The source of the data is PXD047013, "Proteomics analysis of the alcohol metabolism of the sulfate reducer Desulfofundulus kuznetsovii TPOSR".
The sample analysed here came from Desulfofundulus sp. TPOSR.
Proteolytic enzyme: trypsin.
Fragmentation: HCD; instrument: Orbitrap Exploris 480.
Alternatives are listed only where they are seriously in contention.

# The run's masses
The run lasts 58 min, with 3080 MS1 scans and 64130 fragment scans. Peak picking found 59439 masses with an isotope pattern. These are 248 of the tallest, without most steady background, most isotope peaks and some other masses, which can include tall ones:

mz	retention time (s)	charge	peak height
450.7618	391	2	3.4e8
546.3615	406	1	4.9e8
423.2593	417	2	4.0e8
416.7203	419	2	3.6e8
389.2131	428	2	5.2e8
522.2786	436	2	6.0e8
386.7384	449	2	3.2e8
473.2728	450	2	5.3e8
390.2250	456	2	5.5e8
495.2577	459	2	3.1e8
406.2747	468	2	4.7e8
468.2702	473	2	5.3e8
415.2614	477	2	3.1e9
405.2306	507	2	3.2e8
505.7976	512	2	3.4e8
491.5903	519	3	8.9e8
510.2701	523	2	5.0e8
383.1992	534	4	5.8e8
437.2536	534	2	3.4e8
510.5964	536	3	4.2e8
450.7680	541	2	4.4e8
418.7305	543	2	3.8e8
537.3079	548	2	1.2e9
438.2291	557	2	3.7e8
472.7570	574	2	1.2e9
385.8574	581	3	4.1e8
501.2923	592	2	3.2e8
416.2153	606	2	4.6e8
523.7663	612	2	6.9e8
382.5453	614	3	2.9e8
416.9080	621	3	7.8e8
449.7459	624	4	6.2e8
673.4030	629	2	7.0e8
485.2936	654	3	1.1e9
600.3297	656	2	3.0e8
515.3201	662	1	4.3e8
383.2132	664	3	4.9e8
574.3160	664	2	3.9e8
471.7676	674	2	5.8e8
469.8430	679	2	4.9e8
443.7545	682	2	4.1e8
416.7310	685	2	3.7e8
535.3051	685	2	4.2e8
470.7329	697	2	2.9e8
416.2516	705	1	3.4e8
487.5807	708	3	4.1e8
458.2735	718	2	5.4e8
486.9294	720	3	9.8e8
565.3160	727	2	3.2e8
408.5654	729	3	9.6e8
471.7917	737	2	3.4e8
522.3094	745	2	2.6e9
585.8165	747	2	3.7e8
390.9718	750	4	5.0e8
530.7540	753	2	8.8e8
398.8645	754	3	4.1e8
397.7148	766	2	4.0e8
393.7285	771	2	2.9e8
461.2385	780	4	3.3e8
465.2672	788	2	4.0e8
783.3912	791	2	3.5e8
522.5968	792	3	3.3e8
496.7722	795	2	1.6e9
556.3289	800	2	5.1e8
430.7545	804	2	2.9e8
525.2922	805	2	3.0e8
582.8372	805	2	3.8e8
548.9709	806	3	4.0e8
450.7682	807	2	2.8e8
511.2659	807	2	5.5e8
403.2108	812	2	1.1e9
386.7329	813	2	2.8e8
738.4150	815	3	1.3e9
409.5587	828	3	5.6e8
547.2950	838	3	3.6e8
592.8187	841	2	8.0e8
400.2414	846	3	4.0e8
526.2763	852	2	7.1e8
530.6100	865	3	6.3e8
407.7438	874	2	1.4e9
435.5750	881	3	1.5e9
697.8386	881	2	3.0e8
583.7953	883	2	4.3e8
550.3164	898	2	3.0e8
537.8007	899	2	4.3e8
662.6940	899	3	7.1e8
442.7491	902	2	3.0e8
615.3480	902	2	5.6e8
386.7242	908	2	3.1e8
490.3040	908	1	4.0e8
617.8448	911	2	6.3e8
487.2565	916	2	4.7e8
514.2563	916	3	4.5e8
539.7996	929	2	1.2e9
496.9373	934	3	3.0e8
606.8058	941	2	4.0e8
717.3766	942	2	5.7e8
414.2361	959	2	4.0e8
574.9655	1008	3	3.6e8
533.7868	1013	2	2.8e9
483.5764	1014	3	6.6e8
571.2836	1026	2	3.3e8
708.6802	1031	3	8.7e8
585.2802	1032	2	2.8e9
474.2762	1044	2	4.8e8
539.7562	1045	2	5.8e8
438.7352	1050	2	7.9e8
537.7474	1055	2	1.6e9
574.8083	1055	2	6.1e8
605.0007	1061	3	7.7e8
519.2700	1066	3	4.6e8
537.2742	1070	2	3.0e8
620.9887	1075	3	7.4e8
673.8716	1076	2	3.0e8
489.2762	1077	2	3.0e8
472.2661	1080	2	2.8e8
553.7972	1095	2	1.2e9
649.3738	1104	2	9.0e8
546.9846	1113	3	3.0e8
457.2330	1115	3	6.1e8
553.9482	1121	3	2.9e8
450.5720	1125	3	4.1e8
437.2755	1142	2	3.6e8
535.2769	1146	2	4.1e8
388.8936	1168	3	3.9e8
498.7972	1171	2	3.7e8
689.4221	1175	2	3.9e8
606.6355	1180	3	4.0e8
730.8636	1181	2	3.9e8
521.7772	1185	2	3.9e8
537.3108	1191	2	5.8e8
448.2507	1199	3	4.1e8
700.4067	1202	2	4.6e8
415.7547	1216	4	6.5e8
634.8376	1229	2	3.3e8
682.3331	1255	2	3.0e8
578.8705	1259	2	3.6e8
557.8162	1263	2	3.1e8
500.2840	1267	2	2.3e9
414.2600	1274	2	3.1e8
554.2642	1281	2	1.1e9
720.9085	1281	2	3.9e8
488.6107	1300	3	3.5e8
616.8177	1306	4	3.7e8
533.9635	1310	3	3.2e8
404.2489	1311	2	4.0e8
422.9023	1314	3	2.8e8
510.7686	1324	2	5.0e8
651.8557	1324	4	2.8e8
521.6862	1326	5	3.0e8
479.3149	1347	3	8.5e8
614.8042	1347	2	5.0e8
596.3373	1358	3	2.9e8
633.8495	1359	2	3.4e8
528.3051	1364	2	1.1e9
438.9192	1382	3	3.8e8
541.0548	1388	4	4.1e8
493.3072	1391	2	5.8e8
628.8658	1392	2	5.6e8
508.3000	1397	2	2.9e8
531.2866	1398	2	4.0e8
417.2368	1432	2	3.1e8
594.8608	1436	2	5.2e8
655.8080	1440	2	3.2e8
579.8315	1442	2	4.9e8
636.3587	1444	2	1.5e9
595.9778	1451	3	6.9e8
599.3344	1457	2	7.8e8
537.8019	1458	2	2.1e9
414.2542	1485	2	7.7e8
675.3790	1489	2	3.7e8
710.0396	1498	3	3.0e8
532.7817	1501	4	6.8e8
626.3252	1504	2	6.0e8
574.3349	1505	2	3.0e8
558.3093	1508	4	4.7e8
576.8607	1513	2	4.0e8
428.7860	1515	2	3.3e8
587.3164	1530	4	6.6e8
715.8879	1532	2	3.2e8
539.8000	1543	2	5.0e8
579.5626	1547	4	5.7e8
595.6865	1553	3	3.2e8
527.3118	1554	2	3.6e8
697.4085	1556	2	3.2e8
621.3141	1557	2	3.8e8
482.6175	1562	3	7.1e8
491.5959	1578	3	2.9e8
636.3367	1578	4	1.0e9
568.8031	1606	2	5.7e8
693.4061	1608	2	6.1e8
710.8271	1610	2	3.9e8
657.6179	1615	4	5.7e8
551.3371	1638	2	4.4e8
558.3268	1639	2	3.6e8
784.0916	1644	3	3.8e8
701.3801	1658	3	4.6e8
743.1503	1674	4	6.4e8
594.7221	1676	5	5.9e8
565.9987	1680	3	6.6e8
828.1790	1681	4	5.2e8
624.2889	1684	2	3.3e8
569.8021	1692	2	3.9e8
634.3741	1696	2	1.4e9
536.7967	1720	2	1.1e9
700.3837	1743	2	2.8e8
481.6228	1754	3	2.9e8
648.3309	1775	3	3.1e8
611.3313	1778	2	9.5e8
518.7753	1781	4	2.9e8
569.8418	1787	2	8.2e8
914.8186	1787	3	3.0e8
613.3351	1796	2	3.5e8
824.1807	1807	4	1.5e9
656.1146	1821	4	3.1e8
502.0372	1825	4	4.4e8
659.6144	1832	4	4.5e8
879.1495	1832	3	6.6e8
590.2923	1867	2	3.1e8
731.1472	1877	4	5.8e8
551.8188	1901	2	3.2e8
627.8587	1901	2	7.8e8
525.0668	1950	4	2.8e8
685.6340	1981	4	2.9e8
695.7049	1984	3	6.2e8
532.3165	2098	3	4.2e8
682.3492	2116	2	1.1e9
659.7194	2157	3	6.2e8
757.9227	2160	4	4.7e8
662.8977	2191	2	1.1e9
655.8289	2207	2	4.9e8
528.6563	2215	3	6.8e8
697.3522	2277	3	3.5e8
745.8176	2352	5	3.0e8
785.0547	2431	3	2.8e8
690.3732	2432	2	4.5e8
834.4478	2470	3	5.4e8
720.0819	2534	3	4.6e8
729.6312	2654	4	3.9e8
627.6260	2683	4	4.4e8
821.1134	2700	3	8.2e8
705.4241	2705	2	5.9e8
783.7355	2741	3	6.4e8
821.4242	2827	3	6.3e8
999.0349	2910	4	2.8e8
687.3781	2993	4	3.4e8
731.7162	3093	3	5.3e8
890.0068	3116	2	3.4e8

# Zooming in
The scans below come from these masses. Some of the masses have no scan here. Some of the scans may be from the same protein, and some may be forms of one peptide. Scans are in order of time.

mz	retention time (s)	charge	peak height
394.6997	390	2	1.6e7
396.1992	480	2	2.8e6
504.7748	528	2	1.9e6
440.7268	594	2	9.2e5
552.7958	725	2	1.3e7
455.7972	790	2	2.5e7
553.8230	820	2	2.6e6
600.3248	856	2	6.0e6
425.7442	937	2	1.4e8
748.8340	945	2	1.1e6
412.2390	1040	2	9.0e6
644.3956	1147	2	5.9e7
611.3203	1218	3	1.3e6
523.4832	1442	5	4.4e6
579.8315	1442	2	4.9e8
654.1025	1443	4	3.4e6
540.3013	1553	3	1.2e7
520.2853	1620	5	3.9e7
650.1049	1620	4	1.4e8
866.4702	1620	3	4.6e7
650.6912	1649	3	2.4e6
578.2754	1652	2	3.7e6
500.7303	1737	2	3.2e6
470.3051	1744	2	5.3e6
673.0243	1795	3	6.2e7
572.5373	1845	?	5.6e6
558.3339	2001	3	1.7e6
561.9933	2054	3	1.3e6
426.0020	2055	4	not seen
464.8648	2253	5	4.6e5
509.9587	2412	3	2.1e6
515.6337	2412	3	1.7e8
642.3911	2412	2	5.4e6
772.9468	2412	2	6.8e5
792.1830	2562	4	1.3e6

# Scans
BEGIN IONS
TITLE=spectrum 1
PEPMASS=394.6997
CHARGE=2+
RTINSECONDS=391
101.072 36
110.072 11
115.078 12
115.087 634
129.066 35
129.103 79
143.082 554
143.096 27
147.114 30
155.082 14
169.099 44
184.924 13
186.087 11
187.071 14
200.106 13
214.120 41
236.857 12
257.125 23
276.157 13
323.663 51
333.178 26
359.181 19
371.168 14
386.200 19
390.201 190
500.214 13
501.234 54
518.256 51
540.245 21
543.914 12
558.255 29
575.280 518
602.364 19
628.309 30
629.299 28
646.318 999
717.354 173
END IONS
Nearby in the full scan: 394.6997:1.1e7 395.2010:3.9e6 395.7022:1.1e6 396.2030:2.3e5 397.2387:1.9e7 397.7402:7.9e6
Peak assignments:
147.114 y1 +K
276.157 y2 +E
333.178 y3 +G
390.201 y4 +G
518.256 y5 +Q
575.280 y6 +G
646.318 y7 +A
323.663 y7^2+
717.354 y8 +A
359.181 y8^2+
143.082 b2 +AA
214.120 b3 +A
129.103 y1-18
501.234 y5-17
558.255 y6-17
628.309 y7-18
115.087 a2
129.066 internal AG
186.087 internal GQ
187.071 internal GE
257.125 internal AGQ
101.072 imm Q
Sequence: AAAGQGGEK, 99%

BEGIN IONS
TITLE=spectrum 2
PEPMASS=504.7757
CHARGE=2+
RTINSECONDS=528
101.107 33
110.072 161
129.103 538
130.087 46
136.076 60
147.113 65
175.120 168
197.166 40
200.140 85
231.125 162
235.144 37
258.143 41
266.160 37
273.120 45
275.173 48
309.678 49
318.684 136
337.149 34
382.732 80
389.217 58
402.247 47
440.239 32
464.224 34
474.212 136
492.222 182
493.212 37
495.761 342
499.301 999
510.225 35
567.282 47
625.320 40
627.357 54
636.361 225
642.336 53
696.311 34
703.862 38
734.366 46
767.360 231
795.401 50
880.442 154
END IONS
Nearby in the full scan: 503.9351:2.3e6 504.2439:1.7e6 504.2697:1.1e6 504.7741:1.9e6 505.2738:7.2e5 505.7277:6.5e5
Peak assignments:
147.113 y1 +K
275.173 y2 +Q
567.282 y4 +YE
696.311 y5 +E
767.360 y6 +A
880.442 y7 +L
734.366 b6
129.103 y1-18
130.087 y1-17
258.143 y2-17
101.107 a1
495.761 precursor-18^2+
136.076 imm Y
Sequence: KLAEYEQK, 99%

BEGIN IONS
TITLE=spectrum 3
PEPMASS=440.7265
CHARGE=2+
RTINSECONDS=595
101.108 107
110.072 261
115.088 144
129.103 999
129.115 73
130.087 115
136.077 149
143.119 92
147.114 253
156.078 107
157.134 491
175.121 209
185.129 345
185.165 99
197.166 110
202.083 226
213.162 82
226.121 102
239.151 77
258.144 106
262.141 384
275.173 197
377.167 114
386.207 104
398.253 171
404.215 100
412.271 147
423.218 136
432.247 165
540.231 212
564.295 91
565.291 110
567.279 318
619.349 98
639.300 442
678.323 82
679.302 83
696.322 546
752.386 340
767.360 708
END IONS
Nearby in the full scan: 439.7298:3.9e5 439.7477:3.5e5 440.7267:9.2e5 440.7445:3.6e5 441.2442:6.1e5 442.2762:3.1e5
Against scan 2, this peptide measures about 128.10 Da lighter. Shared peaks include scan 2's y1, y2, y4, y5 and y6.
Peak assignments:
147.114 y1 +K
275.173 y2 +Q
404.215 y3 +E
567.279 y4 +Y
696.322 y5 +E
767.360 y6 +A
185.129 b2 +LA
129.103 y1-18
130.087 y1-17
258.144 y2-17
386.207 y3-18
679.302 y5-17
157.134 a2
101.108 imm K
136.077 imm Y
Sequence: LAEYEQK, 99%

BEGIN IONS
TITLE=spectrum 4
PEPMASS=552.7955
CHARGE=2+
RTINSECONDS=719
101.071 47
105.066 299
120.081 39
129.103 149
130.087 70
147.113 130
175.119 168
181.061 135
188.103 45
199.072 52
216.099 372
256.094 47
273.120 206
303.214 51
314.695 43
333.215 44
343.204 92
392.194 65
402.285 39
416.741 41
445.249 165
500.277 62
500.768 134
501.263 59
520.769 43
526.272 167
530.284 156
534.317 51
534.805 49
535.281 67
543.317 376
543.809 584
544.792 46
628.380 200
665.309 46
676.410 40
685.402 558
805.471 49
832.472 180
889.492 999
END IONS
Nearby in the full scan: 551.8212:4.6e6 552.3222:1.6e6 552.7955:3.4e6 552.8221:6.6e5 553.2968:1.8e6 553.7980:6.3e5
Peak assignments:
175.119 y1 +R
303.214 y2 +K
402.285 y3 +V
628.380 y5 +PE
314.695 y5^2+
685.402 y6 +G
343.204 y6^2+
832.472 y7 +F
416.741 y7^2+
889.492 y8 +G
445.249 y8^2+
216.099 b2 +SQ
273.120 b3 +G
500.277 y9-18^2+
500.768 y9-17^2+
199.072 b2-17
256.094 b3-17
188.103 a2
101.071 imm Q
120.081 imm F
Sequence: SQGFGPEVKR, 99%

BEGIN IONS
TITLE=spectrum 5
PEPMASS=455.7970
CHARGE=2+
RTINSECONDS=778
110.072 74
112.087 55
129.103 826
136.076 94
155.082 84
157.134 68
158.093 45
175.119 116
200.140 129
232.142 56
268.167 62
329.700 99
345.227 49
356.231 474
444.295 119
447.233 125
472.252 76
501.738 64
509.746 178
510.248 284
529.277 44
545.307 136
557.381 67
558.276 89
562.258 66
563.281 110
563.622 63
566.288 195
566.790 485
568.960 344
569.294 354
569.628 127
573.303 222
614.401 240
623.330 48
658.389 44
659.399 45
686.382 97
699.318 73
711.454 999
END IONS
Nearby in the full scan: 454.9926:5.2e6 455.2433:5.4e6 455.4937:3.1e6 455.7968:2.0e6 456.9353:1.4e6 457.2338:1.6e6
Peak assignments:
175.119 y1 +R
232.142 y2 +G
345.227 y3 +I
444.295 y4 +V
557.381 y5 +I
614.401 y6 +G
711.454 y7 +P
356.231 y7^2+
200.140 b2 +AK
158.093 y1-17
268.167 internal PGI
112.087 imm R-17
Sequence: AKPGIVIGR, 99%

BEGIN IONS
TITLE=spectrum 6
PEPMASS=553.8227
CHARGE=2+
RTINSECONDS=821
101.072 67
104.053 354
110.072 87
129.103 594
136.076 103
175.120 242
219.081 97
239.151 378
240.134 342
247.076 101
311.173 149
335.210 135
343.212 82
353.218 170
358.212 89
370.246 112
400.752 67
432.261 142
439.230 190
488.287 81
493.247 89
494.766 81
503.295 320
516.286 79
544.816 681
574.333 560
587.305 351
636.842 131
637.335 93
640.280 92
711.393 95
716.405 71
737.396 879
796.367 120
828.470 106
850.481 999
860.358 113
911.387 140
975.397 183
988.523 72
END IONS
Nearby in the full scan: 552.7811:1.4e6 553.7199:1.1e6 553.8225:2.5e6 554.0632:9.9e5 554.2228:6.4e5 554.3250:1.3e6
Peak assignments:
175.120 y1 +R
432.261 y4 +GIS
503.295 y5 +A
574.333 y6 +A
737.396 y7 +Y
850.481 y8 +L
370.246 b3 +QKL
358.212 y3-17
239.151 b2-18
240.134 b2-17
353.218 b3-17
516.286 b4-17
828.470 b8-17
101.072 a1
544.816 precursor-18^2+
136.076 imm Y
Sequence: QKLYAAGISR, 99%

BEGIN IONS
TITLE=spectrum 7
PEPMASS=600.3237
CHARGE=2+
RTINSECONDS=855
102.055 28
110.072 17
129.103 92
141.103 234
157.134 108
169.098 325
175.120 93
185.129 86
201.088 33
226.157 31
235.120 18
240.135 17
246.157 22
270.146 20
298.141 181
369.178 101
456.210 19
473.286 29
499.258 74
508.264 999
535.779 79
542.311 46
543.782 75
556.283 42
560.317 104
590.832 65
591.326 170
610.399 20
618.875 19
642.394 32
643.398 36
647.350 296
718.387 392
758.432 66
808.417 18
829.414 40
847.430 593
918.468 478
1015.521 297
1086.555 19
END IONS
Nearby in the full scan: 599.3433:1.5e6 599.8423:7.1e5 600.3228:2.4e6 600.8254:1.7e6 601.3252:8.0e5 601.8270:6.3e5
Peak assignments:
175.120 y1 +R
246.157 y2 +A
473.286 y4 +NL
560.317 y5 +S
647.350 y6 +S
718.387 y7 +A
847.430 y8 +E
918.468 y9 +A
1015.521 y10 +P
508.264 y10^2+
1086.555 y11 +A
543.782 y11^2+
185.129 b2 +IA
542.311 y5-18
829.414 y8-18
499.258 y10-18^2+
157.134 a2
141.103 internal AP-28
169.098 internal AP
201.088 internal AE
240.135 internal APA
298.141 internal PAE
369.178 internal APAE
456.210 internal PAEAS
102.055 imm E
Sequence: IAPAEASSNLAR, 99%

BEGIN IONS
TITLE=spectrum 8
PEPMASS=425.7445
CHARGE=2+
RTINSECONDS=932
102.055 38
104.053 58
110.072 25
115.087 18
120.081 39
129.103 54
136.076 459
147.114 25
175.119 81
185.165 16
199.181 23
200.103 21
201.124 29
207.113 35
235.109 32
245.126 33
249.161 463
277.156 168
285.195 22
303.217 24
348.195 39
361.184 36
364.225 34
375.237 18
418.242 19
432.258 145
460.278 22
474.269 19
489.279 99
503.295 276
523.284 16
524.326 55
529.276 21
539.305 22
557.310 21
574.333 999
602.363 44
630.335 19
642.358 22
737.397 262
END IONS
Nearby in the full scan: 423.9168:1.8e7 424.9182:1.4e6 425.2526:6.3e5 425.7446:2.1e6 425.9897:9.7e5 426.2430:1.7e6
Against scan 6, the neutral mass is about 256.16 Da lighter. Recurring here: scan 6's y1, y4, y5, y6 and y7.
Peak assignments:
175.119 y1 +R
375.237 y3 +IS
432.258 y4 +G
503.295 y5 +A
574.333 y6 +A
737.397 y7 +Y
277.156 b2 +LY
348.195 b3 +A
245.126 y2-17
557.310 y6-17
249.161 a2
200.103 internal AAG
201.124 internal IS
207.113 internal YA-28
235.109 internal YA
136.076 imm Y
Sequence: LYAAGISR, 99%

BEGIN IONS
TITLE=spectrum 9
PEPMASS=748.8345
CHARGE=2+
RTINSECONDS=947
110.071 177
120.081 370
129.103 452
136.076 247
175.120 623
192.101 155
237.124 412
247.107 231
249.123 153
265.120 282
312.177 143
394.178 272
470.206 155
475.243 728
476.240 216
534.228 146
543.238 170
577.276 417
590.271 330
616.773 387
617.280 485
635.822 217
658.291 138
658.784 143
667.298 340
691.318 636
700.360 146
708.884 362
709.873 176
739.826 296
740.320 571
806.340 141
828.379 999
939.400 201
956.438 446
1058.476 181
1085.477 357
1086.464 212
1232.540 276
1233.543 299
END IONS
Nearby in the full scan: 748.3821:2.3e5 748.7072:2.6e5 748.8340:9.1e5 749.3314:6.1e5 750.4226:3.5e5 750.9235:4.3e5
Peak assignments:
175.120 y1 +R
312.177 y2 +H
475.243 y3 +Y
590.271 y4 +D
691.318 y5 +T
828.379 y6 +H
956.438 y7 +Q
1085.477 y8 +E
543.238 y8^2+
1232.540 y9 +F
616.773 y9^2+
667.298 y10^2+ +T
265.120 b2 +YT
806.340 b6
939.400 y7-17
470.206 y7-17^2+
534.228 y8-18^2+
658.291 y10-18^2+
658.784 y10-17^2+
247.107 b2-18
394.178 b3-18
237.124 a2
739.826 precursor-18^2+
740.320 precursor-17^2+
249.123 internal TF
110.071 imm H
120.081 imm F
136.076 imm Y
617.280 y9^2+ isotope
1233.543 y9 isotope
Sequence: YTFEQHTDYHR, 99%

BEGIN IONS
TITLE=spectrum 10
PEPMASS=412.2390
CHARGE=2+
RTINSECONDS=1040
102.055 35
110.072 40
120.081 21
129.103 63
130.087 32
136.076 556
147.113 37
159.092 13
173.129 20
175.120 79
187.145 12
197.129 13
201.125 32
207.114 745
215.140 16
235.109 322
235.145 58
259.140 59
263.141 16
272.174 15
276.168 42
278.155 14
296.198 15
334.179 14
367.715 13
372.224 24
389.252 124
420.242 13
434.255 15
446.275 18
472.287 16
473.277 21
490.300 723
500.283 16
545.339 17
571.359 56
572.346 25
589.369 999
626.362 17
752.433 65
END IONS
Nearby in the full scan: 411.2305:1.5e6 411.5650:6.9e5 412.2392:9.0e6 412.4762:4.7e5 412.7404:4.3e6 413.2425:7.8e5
Peak assignments:
175.120 y1 +R
276.168 y2 +T
389.252 y3 +L
490.300 y4 +T
589.369 y5 +V
752.433 y6 +Y
235.109 b2 +AY
334.179 b3 +V
259.140 y2-17
372.224 y3-17
472.287 y4-18
473.277 y4-17
571.359 y5-18
572.346 y5-17
367.715 y6-18^2+
207.114 a2
173.129 internal VT-28
187.145 internal TL-28
197.129 internal TL-18
201.125 internal VT
215.140 internal TL
235.145 internal YV-28
263.141 internal YV
136.076 imm Y
Sequence: AYVTLTR, 99%

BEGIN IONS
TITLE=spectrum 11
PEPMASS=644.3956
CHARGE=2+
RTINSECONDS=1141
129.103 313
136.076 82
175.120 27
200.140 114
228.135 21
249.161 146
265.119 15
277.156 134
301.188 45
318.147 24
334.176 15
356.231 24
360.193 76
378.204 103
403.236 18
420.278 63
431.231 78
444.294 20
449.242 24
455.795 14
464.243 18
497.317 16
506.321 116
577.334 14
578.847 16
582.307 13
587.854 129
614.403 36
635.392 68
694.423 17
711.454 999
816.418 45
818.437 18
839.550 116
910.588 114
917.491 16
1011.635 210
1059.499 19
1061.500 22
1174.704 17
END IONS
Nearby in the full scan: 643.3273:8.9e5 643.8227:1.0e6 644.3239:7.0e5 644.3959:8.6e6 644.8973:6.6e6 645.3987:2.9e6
Compared with scan 5, this peptide measures about 377.20 Da heavier. The peaks in common include that scan's y1, y4, y6, y7 and y7^2+. Moved by the same mass: that scan's b2 to 577.334 (b5 here).
Peak assignments:
175.120 y1 +R
444.294 y4 +VIG
614.403 y6 +GI
711.454 y7 +P
356.231 y7^2+
839.550 y8 +K
420.278 y8^2+
910.588 y9 +A
455.795 y9^2+
1011.635 y10 +T
506.321 y10^2+
1174.704 y11 +Y
587.854 y11^2+
277.156 b2 +IY
378.204 b3 +T
449.242 b4 +A
577.334 b5 +K
694.423 y7-17
497.317 y10-18^2+
578.847 y11-18^2+
360.193 b3-18
431.231 b4-18
249.161 a2
635.392 precursor-18^2+
200.140 internal AK
265.119 internal YT
301.188 internal TAK
136.076 imm Y
Sequence: IYTAKPGIVIGR, 99%

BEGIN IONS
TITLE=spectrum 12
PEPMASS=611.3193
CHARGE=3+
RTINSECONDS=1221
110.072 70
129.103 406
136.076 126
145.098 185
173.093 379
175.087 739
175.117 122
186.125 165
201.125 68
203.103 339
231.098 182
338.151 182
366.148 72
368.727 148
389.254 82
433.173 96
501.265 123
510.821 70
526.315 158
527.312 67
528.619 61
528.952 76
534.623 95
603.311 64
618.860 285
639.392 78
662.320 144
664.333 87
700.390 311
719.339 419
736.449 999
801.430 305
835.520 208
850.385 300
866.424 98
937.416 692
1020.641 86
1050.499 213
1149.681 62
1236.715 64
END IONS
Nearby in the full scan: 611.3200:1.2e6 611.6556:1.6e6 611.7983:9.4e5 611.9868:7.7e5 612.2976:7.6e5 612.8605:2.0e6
Peak assignments:
175.117 y1 +R
389.254 y3 +TL
526.315 y4 +H
639.392 y5 +L
736.449 y6 +P
368.727 y6^2+
835.520 y7 +V
1020.641 y9 +GK
510.821 y9^2+
1149.681 y10 +E
1236.715 y11 +S
618.860 y11^2+
700.390 y12^2+ +Y
801.430 y13^2+ +W[+15.9949]
534.623 y13^3+
231.098 b2 +TE
433.173 b3 +W[+15.9949]
186.125 y3-18^2+
203.103 a2
338.151 internal W[+15.9949]Y-28
366.148 internal W[+15.9949]Y
110.072 imm H
136.076 imm Y
Sequence: TEW[+15.9949]YSEGKVPLHTLR, 90%

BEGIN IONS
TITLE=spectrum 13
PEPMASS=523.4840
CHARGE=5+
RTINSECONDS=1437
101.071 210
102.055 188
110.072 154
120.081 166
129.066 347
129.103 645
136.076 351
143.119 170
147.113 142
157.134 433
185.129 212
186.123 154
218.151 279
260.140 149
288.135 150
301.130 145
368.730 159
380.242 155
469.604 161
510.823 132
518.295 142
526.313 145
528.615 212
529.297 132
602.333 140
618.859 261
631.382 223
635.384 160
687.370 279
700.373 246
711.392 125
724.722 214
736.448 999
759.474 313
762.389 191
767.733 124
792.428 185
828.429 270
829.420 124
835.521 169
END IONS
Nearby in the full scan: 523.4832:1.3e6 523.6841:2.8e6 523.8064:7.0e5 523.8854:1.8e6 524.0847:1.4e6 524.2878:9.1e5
Peak assignments:
526.313 y4
736.448 y6 +PL
368.730 y6^2+
835.521 y7 +V
510.823 y9^2+ +GK
618.859 y11^2+ +SE
724.722 y18^3+
767.733 y19^3+ +E
185.129 b2 +LA
186.123 y3-18^2+
792.428 y13-18^2+
157.134 a2
101.071 internal AG-28
129.066 internal AG
102.055 imm E
110.072 imm H
136.076 imm Y
Sequence: LAGAEIARTEW[+15.9949]YSEGKVPLHTLR, 35%

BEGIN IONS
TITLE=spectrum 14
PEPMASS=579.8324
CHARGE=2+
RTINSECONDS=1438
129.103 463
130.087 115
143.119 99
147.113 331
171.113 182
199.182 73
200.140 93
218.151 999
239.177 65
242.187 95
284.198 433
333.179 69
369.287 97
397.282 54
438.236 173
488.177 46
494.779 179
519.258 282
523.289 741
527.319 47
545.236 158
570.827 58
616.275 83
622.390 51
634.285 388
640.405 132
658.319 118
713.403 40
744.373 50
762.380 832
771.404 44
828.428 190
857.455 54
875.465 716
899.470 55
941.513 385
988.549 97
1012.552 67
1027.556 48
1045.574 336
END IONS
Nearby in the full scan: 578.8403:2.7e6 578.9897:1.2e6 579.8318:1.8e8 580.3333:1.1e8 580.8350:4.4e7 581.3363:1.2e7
Peak assignments:
147.113 y1 +K
218.151 y2 +A
333.179 y3 +D
519.258 y4 +W
634.285 y5 +D
762.380 y6 +K
875.465 y7 +I
438.236 y7^2+
988.549 y8 +I
494.779 y8^2+
1045.574 y9 +G
523.289 y9^2+
171.113 b2 +IG
284.198 b3 +I
397.282 b4 +I
640.405 b6 +KD
941.513 b8 +WD
1012.552 b9 +A
129.103 y1-18
130.087 y1-17
200.140 y2-18
616.275 y5-18
744.373 y6-18
857.455 y7-18
1027.556 y9-18
622.390 b6-18
143.119 a2
369.287 a4
570.827 precursor-18^2+
242.187 internal IK
488.177 internal DWDA
545.236 internal KDWD
Sequence: IGIIKDWDAK, 99%

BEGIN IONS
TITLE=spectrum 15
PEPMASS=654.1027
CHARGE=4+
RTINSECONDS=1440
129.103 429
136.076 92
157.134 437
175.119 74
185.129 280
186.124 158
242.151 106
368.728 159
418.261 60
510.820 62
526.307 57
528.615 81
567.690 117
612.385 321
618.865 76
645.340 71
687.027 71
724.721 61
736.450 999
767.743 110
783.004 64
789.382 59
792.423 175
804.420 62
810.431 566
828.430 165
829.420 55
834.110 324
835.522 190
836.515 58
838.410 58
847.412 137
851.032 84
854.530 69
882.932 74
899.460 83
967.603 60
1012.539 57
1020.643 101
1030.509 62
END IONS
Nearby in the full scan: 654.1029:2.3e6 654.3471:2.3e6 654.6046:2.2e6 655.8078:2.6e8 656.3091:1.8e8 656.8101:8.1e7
Compared with scan 12, the neutral mass is about 781.45 Da heavier. The peaks in common include that scan's y1, y4, y6, y6^2+, y7, y9, y9^2+ and y11^2+. Shifted by that mass: that scan's b2 to 1012.539 (b10 here).
Peak assignments:
175.119 y1 +R
526.307 y4 +HTL
736.450 y6 +PL
368.728 y6^2+
835.522 y7 +V
418.261 y7^2+
1020.643 y9 +GK
510.820 y9^2+
618.865 y11^2+ +SE
687.027 y17^3+
724.721 y18^3+ +I
767.743 y19^3+ +E
810.431 y21^3+ +GA
834.110 y22^3+ +A
185.129 b2 +LA
242.151 b3 +G
1012.539 b10
186.124 y3-18^2+
792.423 y13-18^2+
157.134 a2
136.076 imm Y
Sequence: LAGAEIARTEW[+15.9949]YSEGKVPLHTLR, 70%

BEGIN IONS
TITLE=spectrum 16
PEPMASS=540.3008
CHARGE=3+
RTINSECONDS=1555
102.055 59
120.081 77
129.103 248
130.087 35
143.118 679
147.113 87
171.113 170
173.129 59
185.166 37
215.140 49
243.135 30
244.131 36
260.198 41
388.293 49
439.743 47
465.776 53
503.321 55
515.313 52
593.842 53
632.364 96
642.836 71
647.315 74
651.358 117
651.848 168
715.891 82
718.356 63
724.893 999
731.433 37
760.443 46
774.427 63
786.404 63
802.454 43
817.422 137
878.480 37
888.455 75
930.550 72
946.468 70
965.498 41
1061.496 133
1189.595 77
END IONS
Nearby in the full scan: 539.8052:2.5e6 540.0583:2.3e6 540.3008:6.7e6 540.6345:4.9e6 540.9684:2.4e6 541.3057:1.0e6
Peak assignments:
147.113 y1 +K
260.198 y2 +I
388.293 y3 +K
503.321 y4 +D
632.364 y5 +E
731.433 y6 +V
593.842 y10^2+
651.358 y11^2+ +D
724.893 y12^2+ +F
774.427 y13^2+ +V
171.113 b2 +AV
817.422 b7
888.455 b8 +A
129.103 y1-18
130.087 y1-17
715.891 y12-18^2+
143.118 a2
244.131 internal DK
102.055 imm E
120.081 imm F
Sequence: AVFDRIDAVEDKIK, 99%

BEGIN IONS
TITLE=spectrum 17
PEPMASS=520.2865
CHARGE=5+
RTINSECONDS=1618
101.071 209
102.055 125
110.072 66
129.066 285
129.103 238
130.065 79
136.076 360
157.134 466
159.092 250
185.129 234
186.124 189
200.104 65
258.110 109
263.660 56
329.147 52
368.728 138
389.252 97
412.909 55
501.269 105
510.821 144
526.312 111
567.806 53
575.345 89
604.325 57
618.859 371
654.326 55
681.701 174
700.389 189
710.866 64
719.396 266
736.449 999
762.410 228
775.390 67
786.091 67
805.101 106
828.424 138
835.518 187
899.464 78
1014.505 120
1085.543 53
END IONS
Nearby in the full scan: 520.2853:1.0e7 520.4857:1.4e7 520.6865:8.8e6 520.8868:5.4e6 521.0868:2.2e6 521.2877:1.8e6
Relative to scan 12, the neutral mass is about 765.46 Da heavier. Recurring here: that scan's y3, y4, y6, y6^2+, y7, y9^2+, y11^2+ and y12^2+.
Peak assignments:
389.252 y3 +TLR
526.312 y4 +H
263.660 y4^2+
736.449 y6 +PL
368.728 y6^2+
835.518 y7 +V
510.821 y9^2+ +GK
575.345 y10^2+ +E
618.859 y11^2+ +S
412.909 y11^3+
700.389 y12^2+ +Y
681.701 y17^3+
719.396 y18^3+ +I
762.410 y19^3+ +E
786.091 y20^3+ +A
805.101 y21^3+ +G
185.129 b2 +LA
186.124 y3-18^2+
899.464 y15-18^2+
157.134 a2
101.071 internal AG-28
129.066 internal AG
200.104 internal AGA
258.110 internal GAE
329.147 internal AGAE
102.055 imm E
110.072 imm H
136.076 imm Y
159.092 imm W
Sequence: LAGAEIARTEWYSEGKVPLHTLR, 99%

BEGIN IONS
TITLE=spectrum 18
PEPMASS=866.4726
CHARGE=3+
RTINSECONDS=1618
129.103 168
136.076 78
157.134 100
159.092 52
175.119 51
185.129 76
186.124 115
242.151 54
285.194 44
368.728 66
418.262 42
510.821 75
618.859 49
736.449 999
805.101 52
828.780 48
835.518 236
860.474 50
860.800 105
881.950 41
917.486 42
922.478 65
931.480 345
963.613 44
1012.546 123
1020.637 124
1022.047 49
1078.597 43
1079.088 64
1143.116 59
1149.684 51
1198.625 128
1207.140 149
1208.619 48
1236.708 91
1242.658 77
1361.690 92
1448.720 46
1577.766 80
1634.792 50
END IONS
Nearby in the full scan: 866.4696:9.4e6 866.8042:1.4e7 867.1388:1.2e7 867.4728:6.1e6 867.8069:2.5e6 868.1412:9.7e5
The same neutral mass as scan 17, in a different charge state and at about the same time. Shared peaks include scan 17's b2, y6, y6^2+, y7, y9^2+, y11^2+ and y21^3+.
Peak assignments:
175.119 y1 +R
736.449 y6
368.728 y6^2+
835.518 y7 +V
418.262 y7^2+
963.613 y8 +K
1020.637 y9 +G
510.821 y9^2+
1149.684 y10 +E
1236.708 y11 +S
618.859 y11^2+
1022.047 y17^2+
1078.597 y18^2+ +I
1143.116 y19^2+ +E
1207.140 y21^2+ +GA
805.101 y21^3+
1242.658 y22^2+ +A
828.780 y22^3+
185.129 b2 +LA
242.151 b3 +G
1012.546 b10
1198.625 b11 +W
1361.690 b12 +Y
1448.720 b13 +S
1577.766 b14 +E
1634.792 b15 +G
881.950 b16^2+ +K
931.480 b17^2+ +V
186.124 y3-18^2+
922.478 b17-18^2+
157.134 a2
860.474 precursor-18^3+
860.800 precursor-17^3+
285.194 internal GKV
136.076 imm Y
159.092 imm W
Sequence: LAGAEIARTEWYSEGKVPLHTLR, 99%

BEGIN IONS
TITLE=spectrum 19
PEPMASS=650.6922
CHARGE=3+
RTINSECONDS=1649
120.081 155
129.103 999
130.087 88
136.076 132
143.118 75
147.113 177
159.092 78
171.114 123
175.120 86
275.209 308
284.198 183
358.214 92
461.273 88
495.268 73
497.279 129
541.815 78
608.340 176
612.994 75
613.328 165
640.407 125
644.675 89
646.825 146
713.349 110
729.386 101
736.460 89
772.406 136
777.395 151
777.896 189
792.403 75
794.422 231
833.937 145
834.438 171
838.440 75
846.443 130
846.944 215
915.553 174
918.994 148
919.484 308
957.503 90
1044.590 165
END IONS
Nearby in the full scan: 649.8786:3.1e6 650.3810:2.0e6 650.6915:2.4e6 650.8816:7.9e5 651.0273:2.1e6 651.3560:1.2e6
Relative to scan 14, this peptide measures about 791.40 Da heavier. Recurring here: scan 14's b2, b3, b6 and y1. Shifted by that mass, divided by the ion's charge: that scan's y7^2+ to 833.937 (y13^2+ here), y9^2+ to 918.994 (y15^2+ here).
Peak assignments:
147.113 y1 +K
275.209 y2 +K
713.349 y11^2+
777.395 y12^2+ +K
833.937 y13^2+ +I
918.994 y15^2+ +GI
612.994 y15^3+
171.114 b2 +IG
284.198 b3 +I
640.407 b6 +IKD
129.103 y1-18
130.087 y1-17
792.403 y6-18
646.825 y10-18^2+
772.406 b13-17^2+
143.118 a2
120.081 imm F
159.092 imm W
613.328 y15^3+ isotope
777.896 y12^2+ isotope
834.438 y13^2+ isotope
Sequence: IGIIKDWDAKWFSDKK, 99%

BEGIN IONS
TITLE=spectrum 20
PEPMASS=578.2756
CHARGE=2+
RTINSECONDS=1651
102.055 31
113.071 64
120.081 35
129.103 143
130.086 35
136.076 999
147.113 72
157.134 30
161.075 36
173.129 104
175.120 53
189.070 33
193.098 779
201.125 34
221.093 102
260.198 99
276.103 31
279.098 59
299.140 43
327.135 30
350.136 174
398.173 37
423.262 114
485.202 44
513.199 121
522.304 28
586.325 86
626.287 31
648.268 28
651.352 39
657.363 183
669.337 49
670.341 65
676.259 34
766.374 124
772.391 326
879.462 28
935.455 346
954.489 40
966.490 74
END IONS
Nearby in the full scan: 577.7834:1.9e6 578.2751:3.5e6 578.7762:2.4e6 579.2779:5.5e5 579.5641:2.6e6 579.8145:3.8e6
Peak assignments:
147.113 y1 +K
260.198 y2 +L
423.262 y3 +Y
586.325 y4 +Y
657.363 y5 +A
772.391 y6 +D
935.455 y7 +Y
221.093 b2 +GY
129.103 y1-18
130.086 y1-17
193.098 a2
279.098 internal YD
299.140 internal YY-28
327.135 internal YY
350.136 internal YDA
398.173 internal AYY
513.199 internal YYDA
136.076 imm Y
Sequence: GYYDAYYLK, 99%

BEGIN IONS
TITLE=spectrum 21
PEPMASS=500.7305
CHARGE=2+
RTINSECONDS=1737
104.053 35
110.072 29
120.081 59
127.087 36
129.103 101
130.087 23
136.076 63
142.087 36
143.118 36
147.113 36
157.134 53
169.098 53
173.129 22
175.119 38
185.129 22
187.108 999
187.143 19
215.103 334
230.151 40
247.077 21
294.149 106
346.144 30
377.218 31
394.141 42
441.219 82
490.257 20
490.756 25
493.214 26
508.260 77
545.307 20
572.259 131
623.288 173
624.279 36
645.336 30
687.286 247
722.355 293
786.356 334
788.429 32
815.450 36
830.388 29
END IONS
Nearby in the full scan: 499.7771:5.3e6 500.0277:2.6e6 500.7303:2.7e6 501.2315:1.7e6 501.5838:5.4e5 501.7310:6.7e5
Peak assignments:
147.113 y1 +K
294.149 y2 +M[+15.9949]
441.219 y3 +F
572.259 y4 +M
687.286 y5 +D
786.356 y6 +V
215.103 b2 +DV
129.103 y1-18
130.087 y1-17
230.151 y2-64
377.218 y3-64
508.260 y4-64
623.288 y5-64
722.355 y6-64
187.108 a2
247.077 internal DM
346.144 internal VDM
493.214 internal VDMF
104.053 imm M
120.081 imm F
Sequence: DVVDMFM[+15.9949]K, 99%

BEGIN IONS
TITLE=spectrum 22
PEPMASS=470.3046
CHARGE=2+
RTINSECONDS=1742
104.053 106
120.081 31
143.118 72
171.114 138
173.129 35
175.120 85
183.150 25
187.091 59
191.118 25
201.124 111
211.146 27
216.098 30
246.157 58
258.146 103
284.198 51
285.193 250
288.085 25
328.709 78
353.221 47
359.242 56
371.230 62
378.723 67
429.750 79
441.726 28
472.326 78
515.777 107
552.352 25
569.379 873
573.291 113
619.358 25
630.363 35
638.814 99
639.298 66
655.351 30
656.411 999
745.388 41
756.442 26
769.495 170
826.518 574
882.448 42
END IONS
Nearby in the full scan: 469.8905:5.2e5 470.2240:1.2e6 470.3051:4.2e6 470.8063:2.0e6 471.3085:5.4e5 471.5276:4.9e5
Peak assignments:
175.120 y1 +R
246.157 y2 +A
359.242 y3 +L
472.326 y4 +L
569.379 y5 +P
285.193 y5^2+
656.411 y6 +S
328.709 y6^2+
769.495 y7 +I
826.518 y8 +G
171.114 b2 +LG
284.198 b3 +I
371.230 b4 +S
552.352 y5-17
353.221 b4-18
143.118 a2
173.129 internal IS-28
183.150 internal PL-28
201.124 internal IS
211.146 internal PL
258.146 internal GIS
Sequence: LGISPLLAR, 99%

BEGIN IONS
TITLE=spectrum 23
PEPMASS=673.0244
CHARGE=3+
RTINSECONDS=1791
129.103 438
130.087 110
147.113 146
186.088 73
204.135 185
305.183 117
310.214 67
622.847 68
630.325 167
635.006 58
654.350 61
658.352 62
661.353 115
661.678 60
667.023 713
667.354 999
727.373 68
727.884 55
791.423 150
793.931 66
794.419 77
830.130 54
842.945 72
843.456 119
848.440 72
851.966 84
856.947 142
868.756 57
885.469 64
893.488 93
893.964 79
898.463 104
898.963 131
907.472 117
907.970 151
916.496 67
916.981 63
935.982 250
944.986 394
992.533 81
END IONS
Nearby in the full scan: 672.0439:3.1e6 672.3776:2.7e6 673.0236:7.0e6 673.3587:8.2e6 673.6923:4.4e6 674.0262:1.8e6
Peak assignments:
147.113 y1 +K
204.135 y2 +G
305.183 y3 +T
851.966 y14^2+
916.496 y15^2+ +E
635.006 y16^3+ +A
186.088 b3 +GGA
727.373 b13^2+
791.423 b14^2+ +K
856.947 b15^2+ +M
907.472 b16^2+ +T
935.982 b17^2+ +G
129.103 y1-18
130.087 y1-17
793.931 y13-17^2+
843.456 y14-17^2+
907.970 y15-17^2+
654.350 b12-17^2+
848.440 b15-17^2+
898.463 b16-18^2+
898.963 b16-17^2+
667.023 precursor-18^3+
667.354 precursor-17^3+
Sequence: GGAEVENLRRELEKMTGK, 90%

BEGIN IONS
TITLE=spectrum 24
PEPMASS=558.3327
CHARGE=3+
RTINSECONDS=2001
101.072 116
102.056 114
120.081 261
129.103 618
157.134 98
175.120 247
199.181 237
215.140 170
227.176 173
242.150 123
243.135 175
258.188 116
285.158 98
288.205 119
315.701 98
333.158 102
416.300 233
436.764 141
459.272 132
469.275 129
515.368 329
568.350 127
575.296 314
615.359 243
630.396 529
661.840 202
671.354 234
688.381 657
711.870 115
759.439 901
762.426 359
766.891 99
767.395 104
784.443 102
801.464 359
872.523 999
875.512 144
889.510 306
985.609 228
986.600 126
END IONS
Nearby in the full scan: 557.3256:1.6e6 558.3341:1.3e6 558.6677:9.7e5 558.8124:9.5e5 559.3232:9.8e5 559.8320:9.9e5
Peak assignments:
175.120 y1 +R
288.205 y2 +I
416.300 y3 +K
515.368 y4 +V
258.188 y4^2+
630.396 y5 +D
315.701 y5^2+
759.439 y6 +E
872.523 y7 +L
436.764 y7^2+
985.609 y8 +L
575.296 b5
688.381 b6 +L
801.464 b7 +L
671.354 b6-17
784.443 b7-17
199.181 internal LL-28
215.140 internal LE-28
227.176 internal LL
243.135 internal LE
333.158 internal NFA
102.056 imm E
120.081 imm F
Sequence: KNFANLLLEDVKIR, 99%

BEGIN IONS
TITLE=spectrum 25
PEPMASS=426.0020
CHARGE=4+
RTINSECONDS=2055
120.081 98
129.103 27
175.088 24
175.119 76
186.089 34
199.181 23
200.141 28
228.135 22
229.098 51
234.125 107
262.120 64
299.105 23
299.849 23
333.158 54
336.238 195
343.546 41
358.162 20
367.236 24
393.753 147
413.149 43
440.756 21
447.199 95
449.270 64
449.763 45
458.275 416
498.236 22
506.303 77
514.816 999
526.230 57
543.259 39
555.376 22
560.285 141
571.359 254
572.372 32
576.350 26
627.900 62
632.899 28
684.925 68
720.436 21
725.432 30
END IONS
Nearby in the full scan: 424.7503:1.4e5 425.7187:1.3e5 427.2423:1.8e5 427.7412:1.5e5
Peak assignments:
175.119 y1 +R
336.238 y5^2+
393.753 y6^2+ +D
458.275 y7^2+ +E
514.816 y8^2+ +L
343.546 y8^3+
571.359 y9^2+ +L
627.900 y10^2+ +L
684.925 y11^2+ +N
720.436 y12^2+ +A
262.120 b2 +NF
333.158 b3 +A
447.199 b4 +N
560.285 b5 +L
555.376 y4-17
449.270 y7-18^2+
449.763 y7-17^2+
506.303 y8-17^2+
543.259 b5-17
234.125 a2
186.089 internal AN
200.141 internal NL-28
228.135 internal NL
358.162 internal LED
120.081 imm F
Sequence: NFANLLLEDVKIRR, 99%

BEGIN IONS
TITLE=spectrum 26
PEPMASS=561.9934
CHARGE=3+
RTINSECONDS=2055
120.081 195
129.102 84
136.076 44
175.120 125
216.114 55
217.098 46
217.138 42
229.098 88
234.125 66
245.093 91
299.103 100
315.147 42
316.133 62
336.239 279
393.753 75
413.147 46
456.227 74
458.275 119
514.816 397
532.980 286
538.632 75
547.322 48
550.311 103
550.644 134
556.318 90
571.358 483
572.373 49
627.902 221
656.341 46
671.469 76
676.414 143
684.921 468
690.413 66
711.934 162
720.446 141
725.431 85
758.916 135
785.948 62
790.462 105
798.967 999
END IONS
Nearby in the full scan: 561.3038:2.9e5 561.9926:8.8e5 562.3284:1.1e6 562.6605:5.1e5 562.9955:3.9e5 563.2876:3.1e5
Against scan 25, this peptide measures about 17.02 Da lighter. The peaks in common include that scan's y5^2+, y6^2+, y7^2+, y8^2+, y9^2+, y10^2+, y11^2+ and y12^2+. Shifted by that mass: scan 25's b2 to 245.093, b3 to 316.133.
Peak assignments:
175.120 y1 +R
671.469 y5
336.239 y5^2+
393.753 y6^2+ +D
458.275 y7^2+ +E
514.816 y8^2+ +L
571.358 y9^2+ +L
627.902 y10^2+ +L
684.921 y11^2+ +N
720.446 y12^2+ +A
245.093 b2 +N[-17.0265]F
316.133 b3 +A
656.341 b6 +NLL
676.414 y11-17^2+
711.934 y12-17^2+
299.103 b3-17
413.147 b4-17
217.098 a2
556.318 precursor-17^3+
120.081 imm F
Sequence: N[-17.0265]FANLLLEDVKIRR, 70%

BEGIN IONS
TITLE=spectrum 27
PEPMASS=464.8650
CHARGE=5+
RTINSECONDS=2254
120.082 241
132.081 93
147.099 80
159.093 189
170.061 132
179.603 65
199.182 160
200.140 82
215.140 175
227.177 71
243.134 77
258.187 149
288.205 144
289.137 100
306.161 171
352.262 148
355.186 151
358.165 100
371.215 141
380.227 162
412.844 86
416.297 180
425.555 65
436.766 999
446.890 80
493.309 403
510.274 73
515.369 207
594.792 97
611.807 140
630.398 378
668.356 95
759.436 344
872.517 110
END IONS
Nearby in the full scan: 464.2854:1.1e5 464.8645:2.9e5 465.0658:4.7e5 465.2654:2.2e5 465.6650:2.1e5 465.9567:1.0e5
Against scan 24, this peptide measures about 647.31 Da heavier. The peaks in common include that scan's y2, y3, y4, y4^2+, y5, y6, y7 and y7^2+.
Peak assignments:
288.205 y2 +IR
416.297 y3 +K
515.369 y4 +V
258.187 y4^2+
630.398 y5 +D
759.436 y6 +E
380.227 y6^2+
872.517 y7 +L
436.766 y7^2+
493.309 y8^2+ +L
611.807 b10^2+
668.356 b11^2+ +L
200.140 y3-17^2+
371.215 y6-18^2+
306.161 a2
199.182 internal LL-28
215.140 internal LE-28
227.177 internal LL
243.134 internal LE
358.165 internal LED
120.082 imm F
159.093 imm W
Sequence: WFADKKNFANLLLEDVKIR, 90%

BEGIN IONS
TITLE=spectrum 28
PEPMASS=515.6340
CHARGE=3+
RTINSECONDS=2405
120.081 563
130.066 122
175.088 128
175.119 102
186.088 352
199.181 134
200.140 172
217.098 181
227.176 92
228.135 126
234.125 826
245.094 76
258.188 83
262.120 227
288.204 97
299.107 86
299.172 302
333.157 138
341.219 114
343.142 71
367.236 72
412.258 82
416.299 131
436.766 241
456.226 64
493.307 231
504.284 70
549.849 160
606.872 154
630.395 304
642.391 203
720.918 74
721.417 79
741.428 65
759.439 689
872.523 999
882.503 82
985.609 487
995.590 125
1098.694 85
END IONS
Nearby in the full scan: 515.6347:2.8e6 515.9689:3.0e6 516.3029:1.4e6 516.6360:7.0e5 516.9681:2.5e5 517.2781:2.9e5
Against scan 24, this peptide measures about 128.10 Da lighter. Shared peaks include that scan's y2, y3, y4^2+, y5, y6, y7, y7^2+ and y8.
Peak assignments:
175.119 y1 +R
288.204 y2 +I
416.299 y3 +K
258.188 y4^2+ +V
630.395 y5 +D
759.439 y6 +E
872.523 y7 +L
436.766 y7^2+
985.609 y8 +L
493.307 y8^2+
1098.694 y9 +L
549.849 y9^2+
606.872 y10^2+ +N
642.391 y11^2+ +A
262.120 b2 +NF
333.157 b3 +A
200.140 y3-17^2+
741.428 y6-18
245.094 b2-17
234.125 a2
186.088 internal AN
199.181 internal LL-28
227.176 internal LL
228.135 internal NL
299.172 internal ANL
341.219 internal NLL
412.258 internal ANLL
120.081 imm F
Sequence: NFANLLLEDVKIR, 99%

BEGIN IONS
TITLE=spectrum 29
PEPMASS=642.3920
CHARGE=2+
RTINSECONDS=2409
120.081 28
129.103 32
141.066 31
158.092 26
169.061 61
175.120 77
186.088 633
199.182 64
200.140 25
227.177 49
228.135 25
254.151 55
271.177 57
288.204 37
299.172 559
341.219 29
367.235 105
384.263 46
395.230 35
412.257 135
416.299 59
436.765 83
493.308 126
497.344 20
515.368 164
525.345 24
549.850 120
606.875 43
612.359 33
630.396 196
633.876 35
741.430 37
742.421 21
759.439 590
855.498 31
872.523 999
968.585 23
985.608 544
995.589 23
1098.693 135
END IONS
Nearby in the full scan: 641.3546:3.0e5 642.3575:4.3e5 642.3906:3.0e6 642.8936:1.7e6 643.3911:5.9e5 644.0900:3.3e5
Against scan 28, the neutral mass is about 261.11 Da lighter. The two peak together, so the shorter may have broken off the longer in the ion source. Shared peaks include scan 28's y6, y7, y7^2+, y8, y8^2+, y9, y9^2+ and y10^2+.
Peak assignments:
175.120 y1 +R
288.204 y2 +I
416.299 y3 +K
515.368 y4 +V
630.396 y5 +D
759.439 y6 +E
872.523 y7 +L
436.765 y7^2+
985.608 y8 +L
493.308 y8^2+
1098.693 y9 +L
549.850 y9^2+
606.875 y10^2+ +N
186.088 b2 +AN
299.172 b3 +L
412.257 b4 +L
525.345 b5 +L
741.430 y6-18
855.498 y7-17
968.585 y8-17
169.061 b2-17
395.230 b4-17
158.092 a2
271.177 a3
384.263 a4
497.344 a5
633.876 precursor-17^2+
199.182 internal LL-28
200.140 internal NL-28
227.177 internal LL
228.135 internal NL
341.219 internal NLL
Sequence: ANLLLEDVKIR, 99%

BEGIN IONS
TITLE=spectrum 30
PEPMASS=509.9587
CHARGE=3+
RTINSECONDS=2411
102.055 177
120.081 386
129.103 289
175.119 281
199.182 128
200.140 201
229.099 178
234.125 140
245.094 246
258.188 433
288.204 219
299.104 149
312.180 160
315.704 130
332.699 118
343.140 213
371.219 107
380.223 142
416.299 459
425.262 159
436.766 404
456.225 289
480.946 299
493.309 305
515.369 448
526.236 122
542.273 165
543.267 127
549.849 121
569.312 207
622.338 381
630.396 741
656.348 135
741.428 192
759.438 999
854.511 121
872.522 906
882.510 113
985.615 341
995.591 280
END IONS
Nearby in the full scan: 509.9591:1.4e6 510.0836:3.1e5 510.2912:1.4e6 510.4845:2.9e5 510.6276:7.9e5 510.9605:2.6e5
Against scan 28, the neutral mass is about 17.03 Da lighter. The peaks in common include scan 28's y4^2+, y5, y6, y7, y7^2+, y8, y8^2+ and y9^2+. Moved by the same mass: that scan's b2 to 245.094.
Peak assignments:
175.119 y1 +R
288.204 y2 +I
416.299 y3 +K
515.369 y4 +V
258.188 y4^2+
630.396 y5 +D
315.704 y5^2+
759.438 y6 +E
380.223 y6^2+
872.522 y7 +L
436.766 y7^2+
985.615 y8 +L
493.309 y8^2+
549.849 y9^2+ +L
245.094 b2 +N[-17.0265]F
656.348 b6
200.140 y3-17^2+
741.428 y6-18
371.219 y6-18^2+
854.511 y7-18
299.104 b3-17
526.236 b5-17
102.055 imm E
120.081 imm F
Sequence: N[-17.0265]FANLLLEDVKIR, 65%; NFAN[-17.0265]LLLEDVKIR, 5%
The fragments leave the site open.

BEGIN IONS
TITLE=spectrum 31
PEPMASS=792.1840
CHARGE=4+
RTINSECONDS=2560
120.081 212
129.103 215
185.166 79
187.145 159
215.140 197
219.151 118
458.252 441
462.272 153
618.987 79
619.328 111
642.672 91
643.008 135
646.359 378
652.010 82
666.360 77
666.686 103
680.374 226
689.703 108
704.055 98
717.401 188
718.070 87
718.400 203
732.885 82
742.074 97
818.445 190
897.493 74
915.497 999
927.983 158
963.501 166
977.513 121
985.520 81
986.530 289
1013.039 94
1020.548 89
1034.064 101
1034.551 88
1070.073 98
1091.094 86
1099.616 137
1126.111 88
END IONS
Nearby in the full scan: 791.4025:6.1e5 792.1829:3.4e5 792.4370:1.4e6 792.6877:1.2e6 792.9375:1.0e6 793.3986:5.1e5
Peak assignments:
462.272 y4
646.359 y6 +PS
717.401 y7 +A
818.445 y8 +T
915.497 y9 +P
458.252 y9^2+
986.530 y10 +A
1099.616 y11 +L
215.140 b2 +TL
732.885 b12^2+
927.983 b15^2+ +KFD
618.987 b15^3+
977.513 b16^2+ +V
652.010 b16^3+
1034.064 b17^2+ +L
689.703 b17^3+
1126.111 b19^2+ +LA
129.103 y1-18
897.493 y9-18
187.145 a2
120.081 imm F
Sequence: TLIKQDFDRAFEKFDVLLAPTAPSPAFK, 90%

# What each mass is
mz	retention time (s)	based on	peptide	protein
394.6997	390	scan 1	AAAGQGGEK	rpsC
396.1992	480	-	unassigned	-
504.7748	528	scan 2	KLAEYEQK	Single-stranded-DNA-specific exonuclease RecJ (A0A1M6LXP3)
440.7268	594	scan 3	LAEYEQK	Single-stranded-DNA-specific exonuclease RecJ (A0A1M6LXP3)
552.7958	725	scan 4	SQGFGPEVKR	gatA
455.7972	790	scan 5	AKPGIVIGR	rpsC
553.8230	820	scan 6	QKLYAAGISR	rpsC
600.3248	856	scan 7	IAPAEASSNLAR	gatA
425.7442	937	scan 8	LYAAGISR	rpsC
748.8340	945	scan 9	YTFEQHTDYHR	gatA
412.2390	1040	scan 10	AYVTLTR	gatA
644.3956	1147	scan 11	IYTAKPGIVIGR	rpsC
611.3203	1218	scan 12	TEW[+15.9949]YSEGKVPLHTLR	rpsC
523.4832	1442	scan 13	LAGAEIARTEW[+15.9949]YSEGKVPLHTLR (only a guess)	rpsC, if the peptide is right
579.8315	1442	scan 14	IGIIKDWDAK	rpsC
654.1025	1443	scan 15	LAGAEIARTEW[+15.9949]YSEGKVPLHTLR (uncertain)	rpsC, if the peptide is right
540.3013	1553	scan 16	AVFDRIDAVEDKIK	gatA
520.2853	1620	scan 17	LAGAEIARTEWYSEGKVPLHTLR	rpsC
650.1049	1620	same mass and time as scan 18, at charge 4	LAGAEIARTEWYSEGKVPLHTLR	rpsC
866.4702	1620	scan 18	LAGAEIARTEWYSEGKVPLHTLR	rpsC
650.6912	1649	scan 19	IGIIKDWDAKWFSDKK	a variant or close relative of rpsC
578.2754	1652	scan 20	GYYDAYYLK	gatA
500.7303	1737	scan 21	DVVDMFM[+15.9949]K	gatA
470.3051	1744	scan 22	LGISPLLAR	Single-stranded-DNA-specific exonuclease RecJ (A0A1M6LXP3)
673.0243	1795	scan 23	GGAEVENLRRELEKMTGK	rpsC
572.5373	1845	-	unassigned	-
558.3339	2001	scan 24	KNFANLLLEDVKIR	rpsC
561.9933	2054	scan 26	N[-17.0265]FANLLLEDVKIRR (uncertain)	rpsC, if the peptide is right
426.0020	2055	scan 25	NFANLLLEDVKIRR	rpsC
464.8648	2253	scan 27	WFADKKNFANLLLEDVKIR	rpsC
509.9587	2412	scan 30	N[-17.0265]FANLLLEDVKIR (uncertain)	rpsC, if the peptide is right
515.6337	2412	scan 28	NFANLLLEDVKIR	rpsC
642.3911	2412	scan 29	ANLLLEDVKIR	rpsC
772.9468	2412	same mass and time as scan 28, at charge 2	NFANLLLEDVKIR	rpsC
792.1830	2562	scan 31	TLIKQDFDRAFEKFDVLLAPTAPSPAFK	gatA

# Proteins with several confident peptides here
- Scans 1, 5, 6, 8, 11, 12, 14, 17, 18, 19, 23, 24, 25, 27, 28 and 29: 15 peptides of Small ribosomal subunit protein uS3 (rpsC, A0A1M6G884, Desulfofundulus thermosubterraneus) or of its close relatives. Scans 13, 15, 26 and 30 may belong here too.
- Scans 2, 3 and 22: 3 peptides of Single-stranded-DNA-specific exonuclease RecJ (SAMN02745219_03269, A0A1M6LXP3, Desulfofundulus thermosubterraneus). These scans cover residues 27-35 and 621-628 of its 960 residues.
- Scans 4, 7, 9, 10, 16, 20, 21 and 31: 8 peptides of Glutamyl-tRNA(Gln) amidotransferase subunit A (gatA, A0A1M6ITT8, Desulfofundulus thermosubterraneus). These scans cover residues 29-49, 313-324, 339-346, 349-358, 370-378, 384-411 and 471-481 of its 486 residues.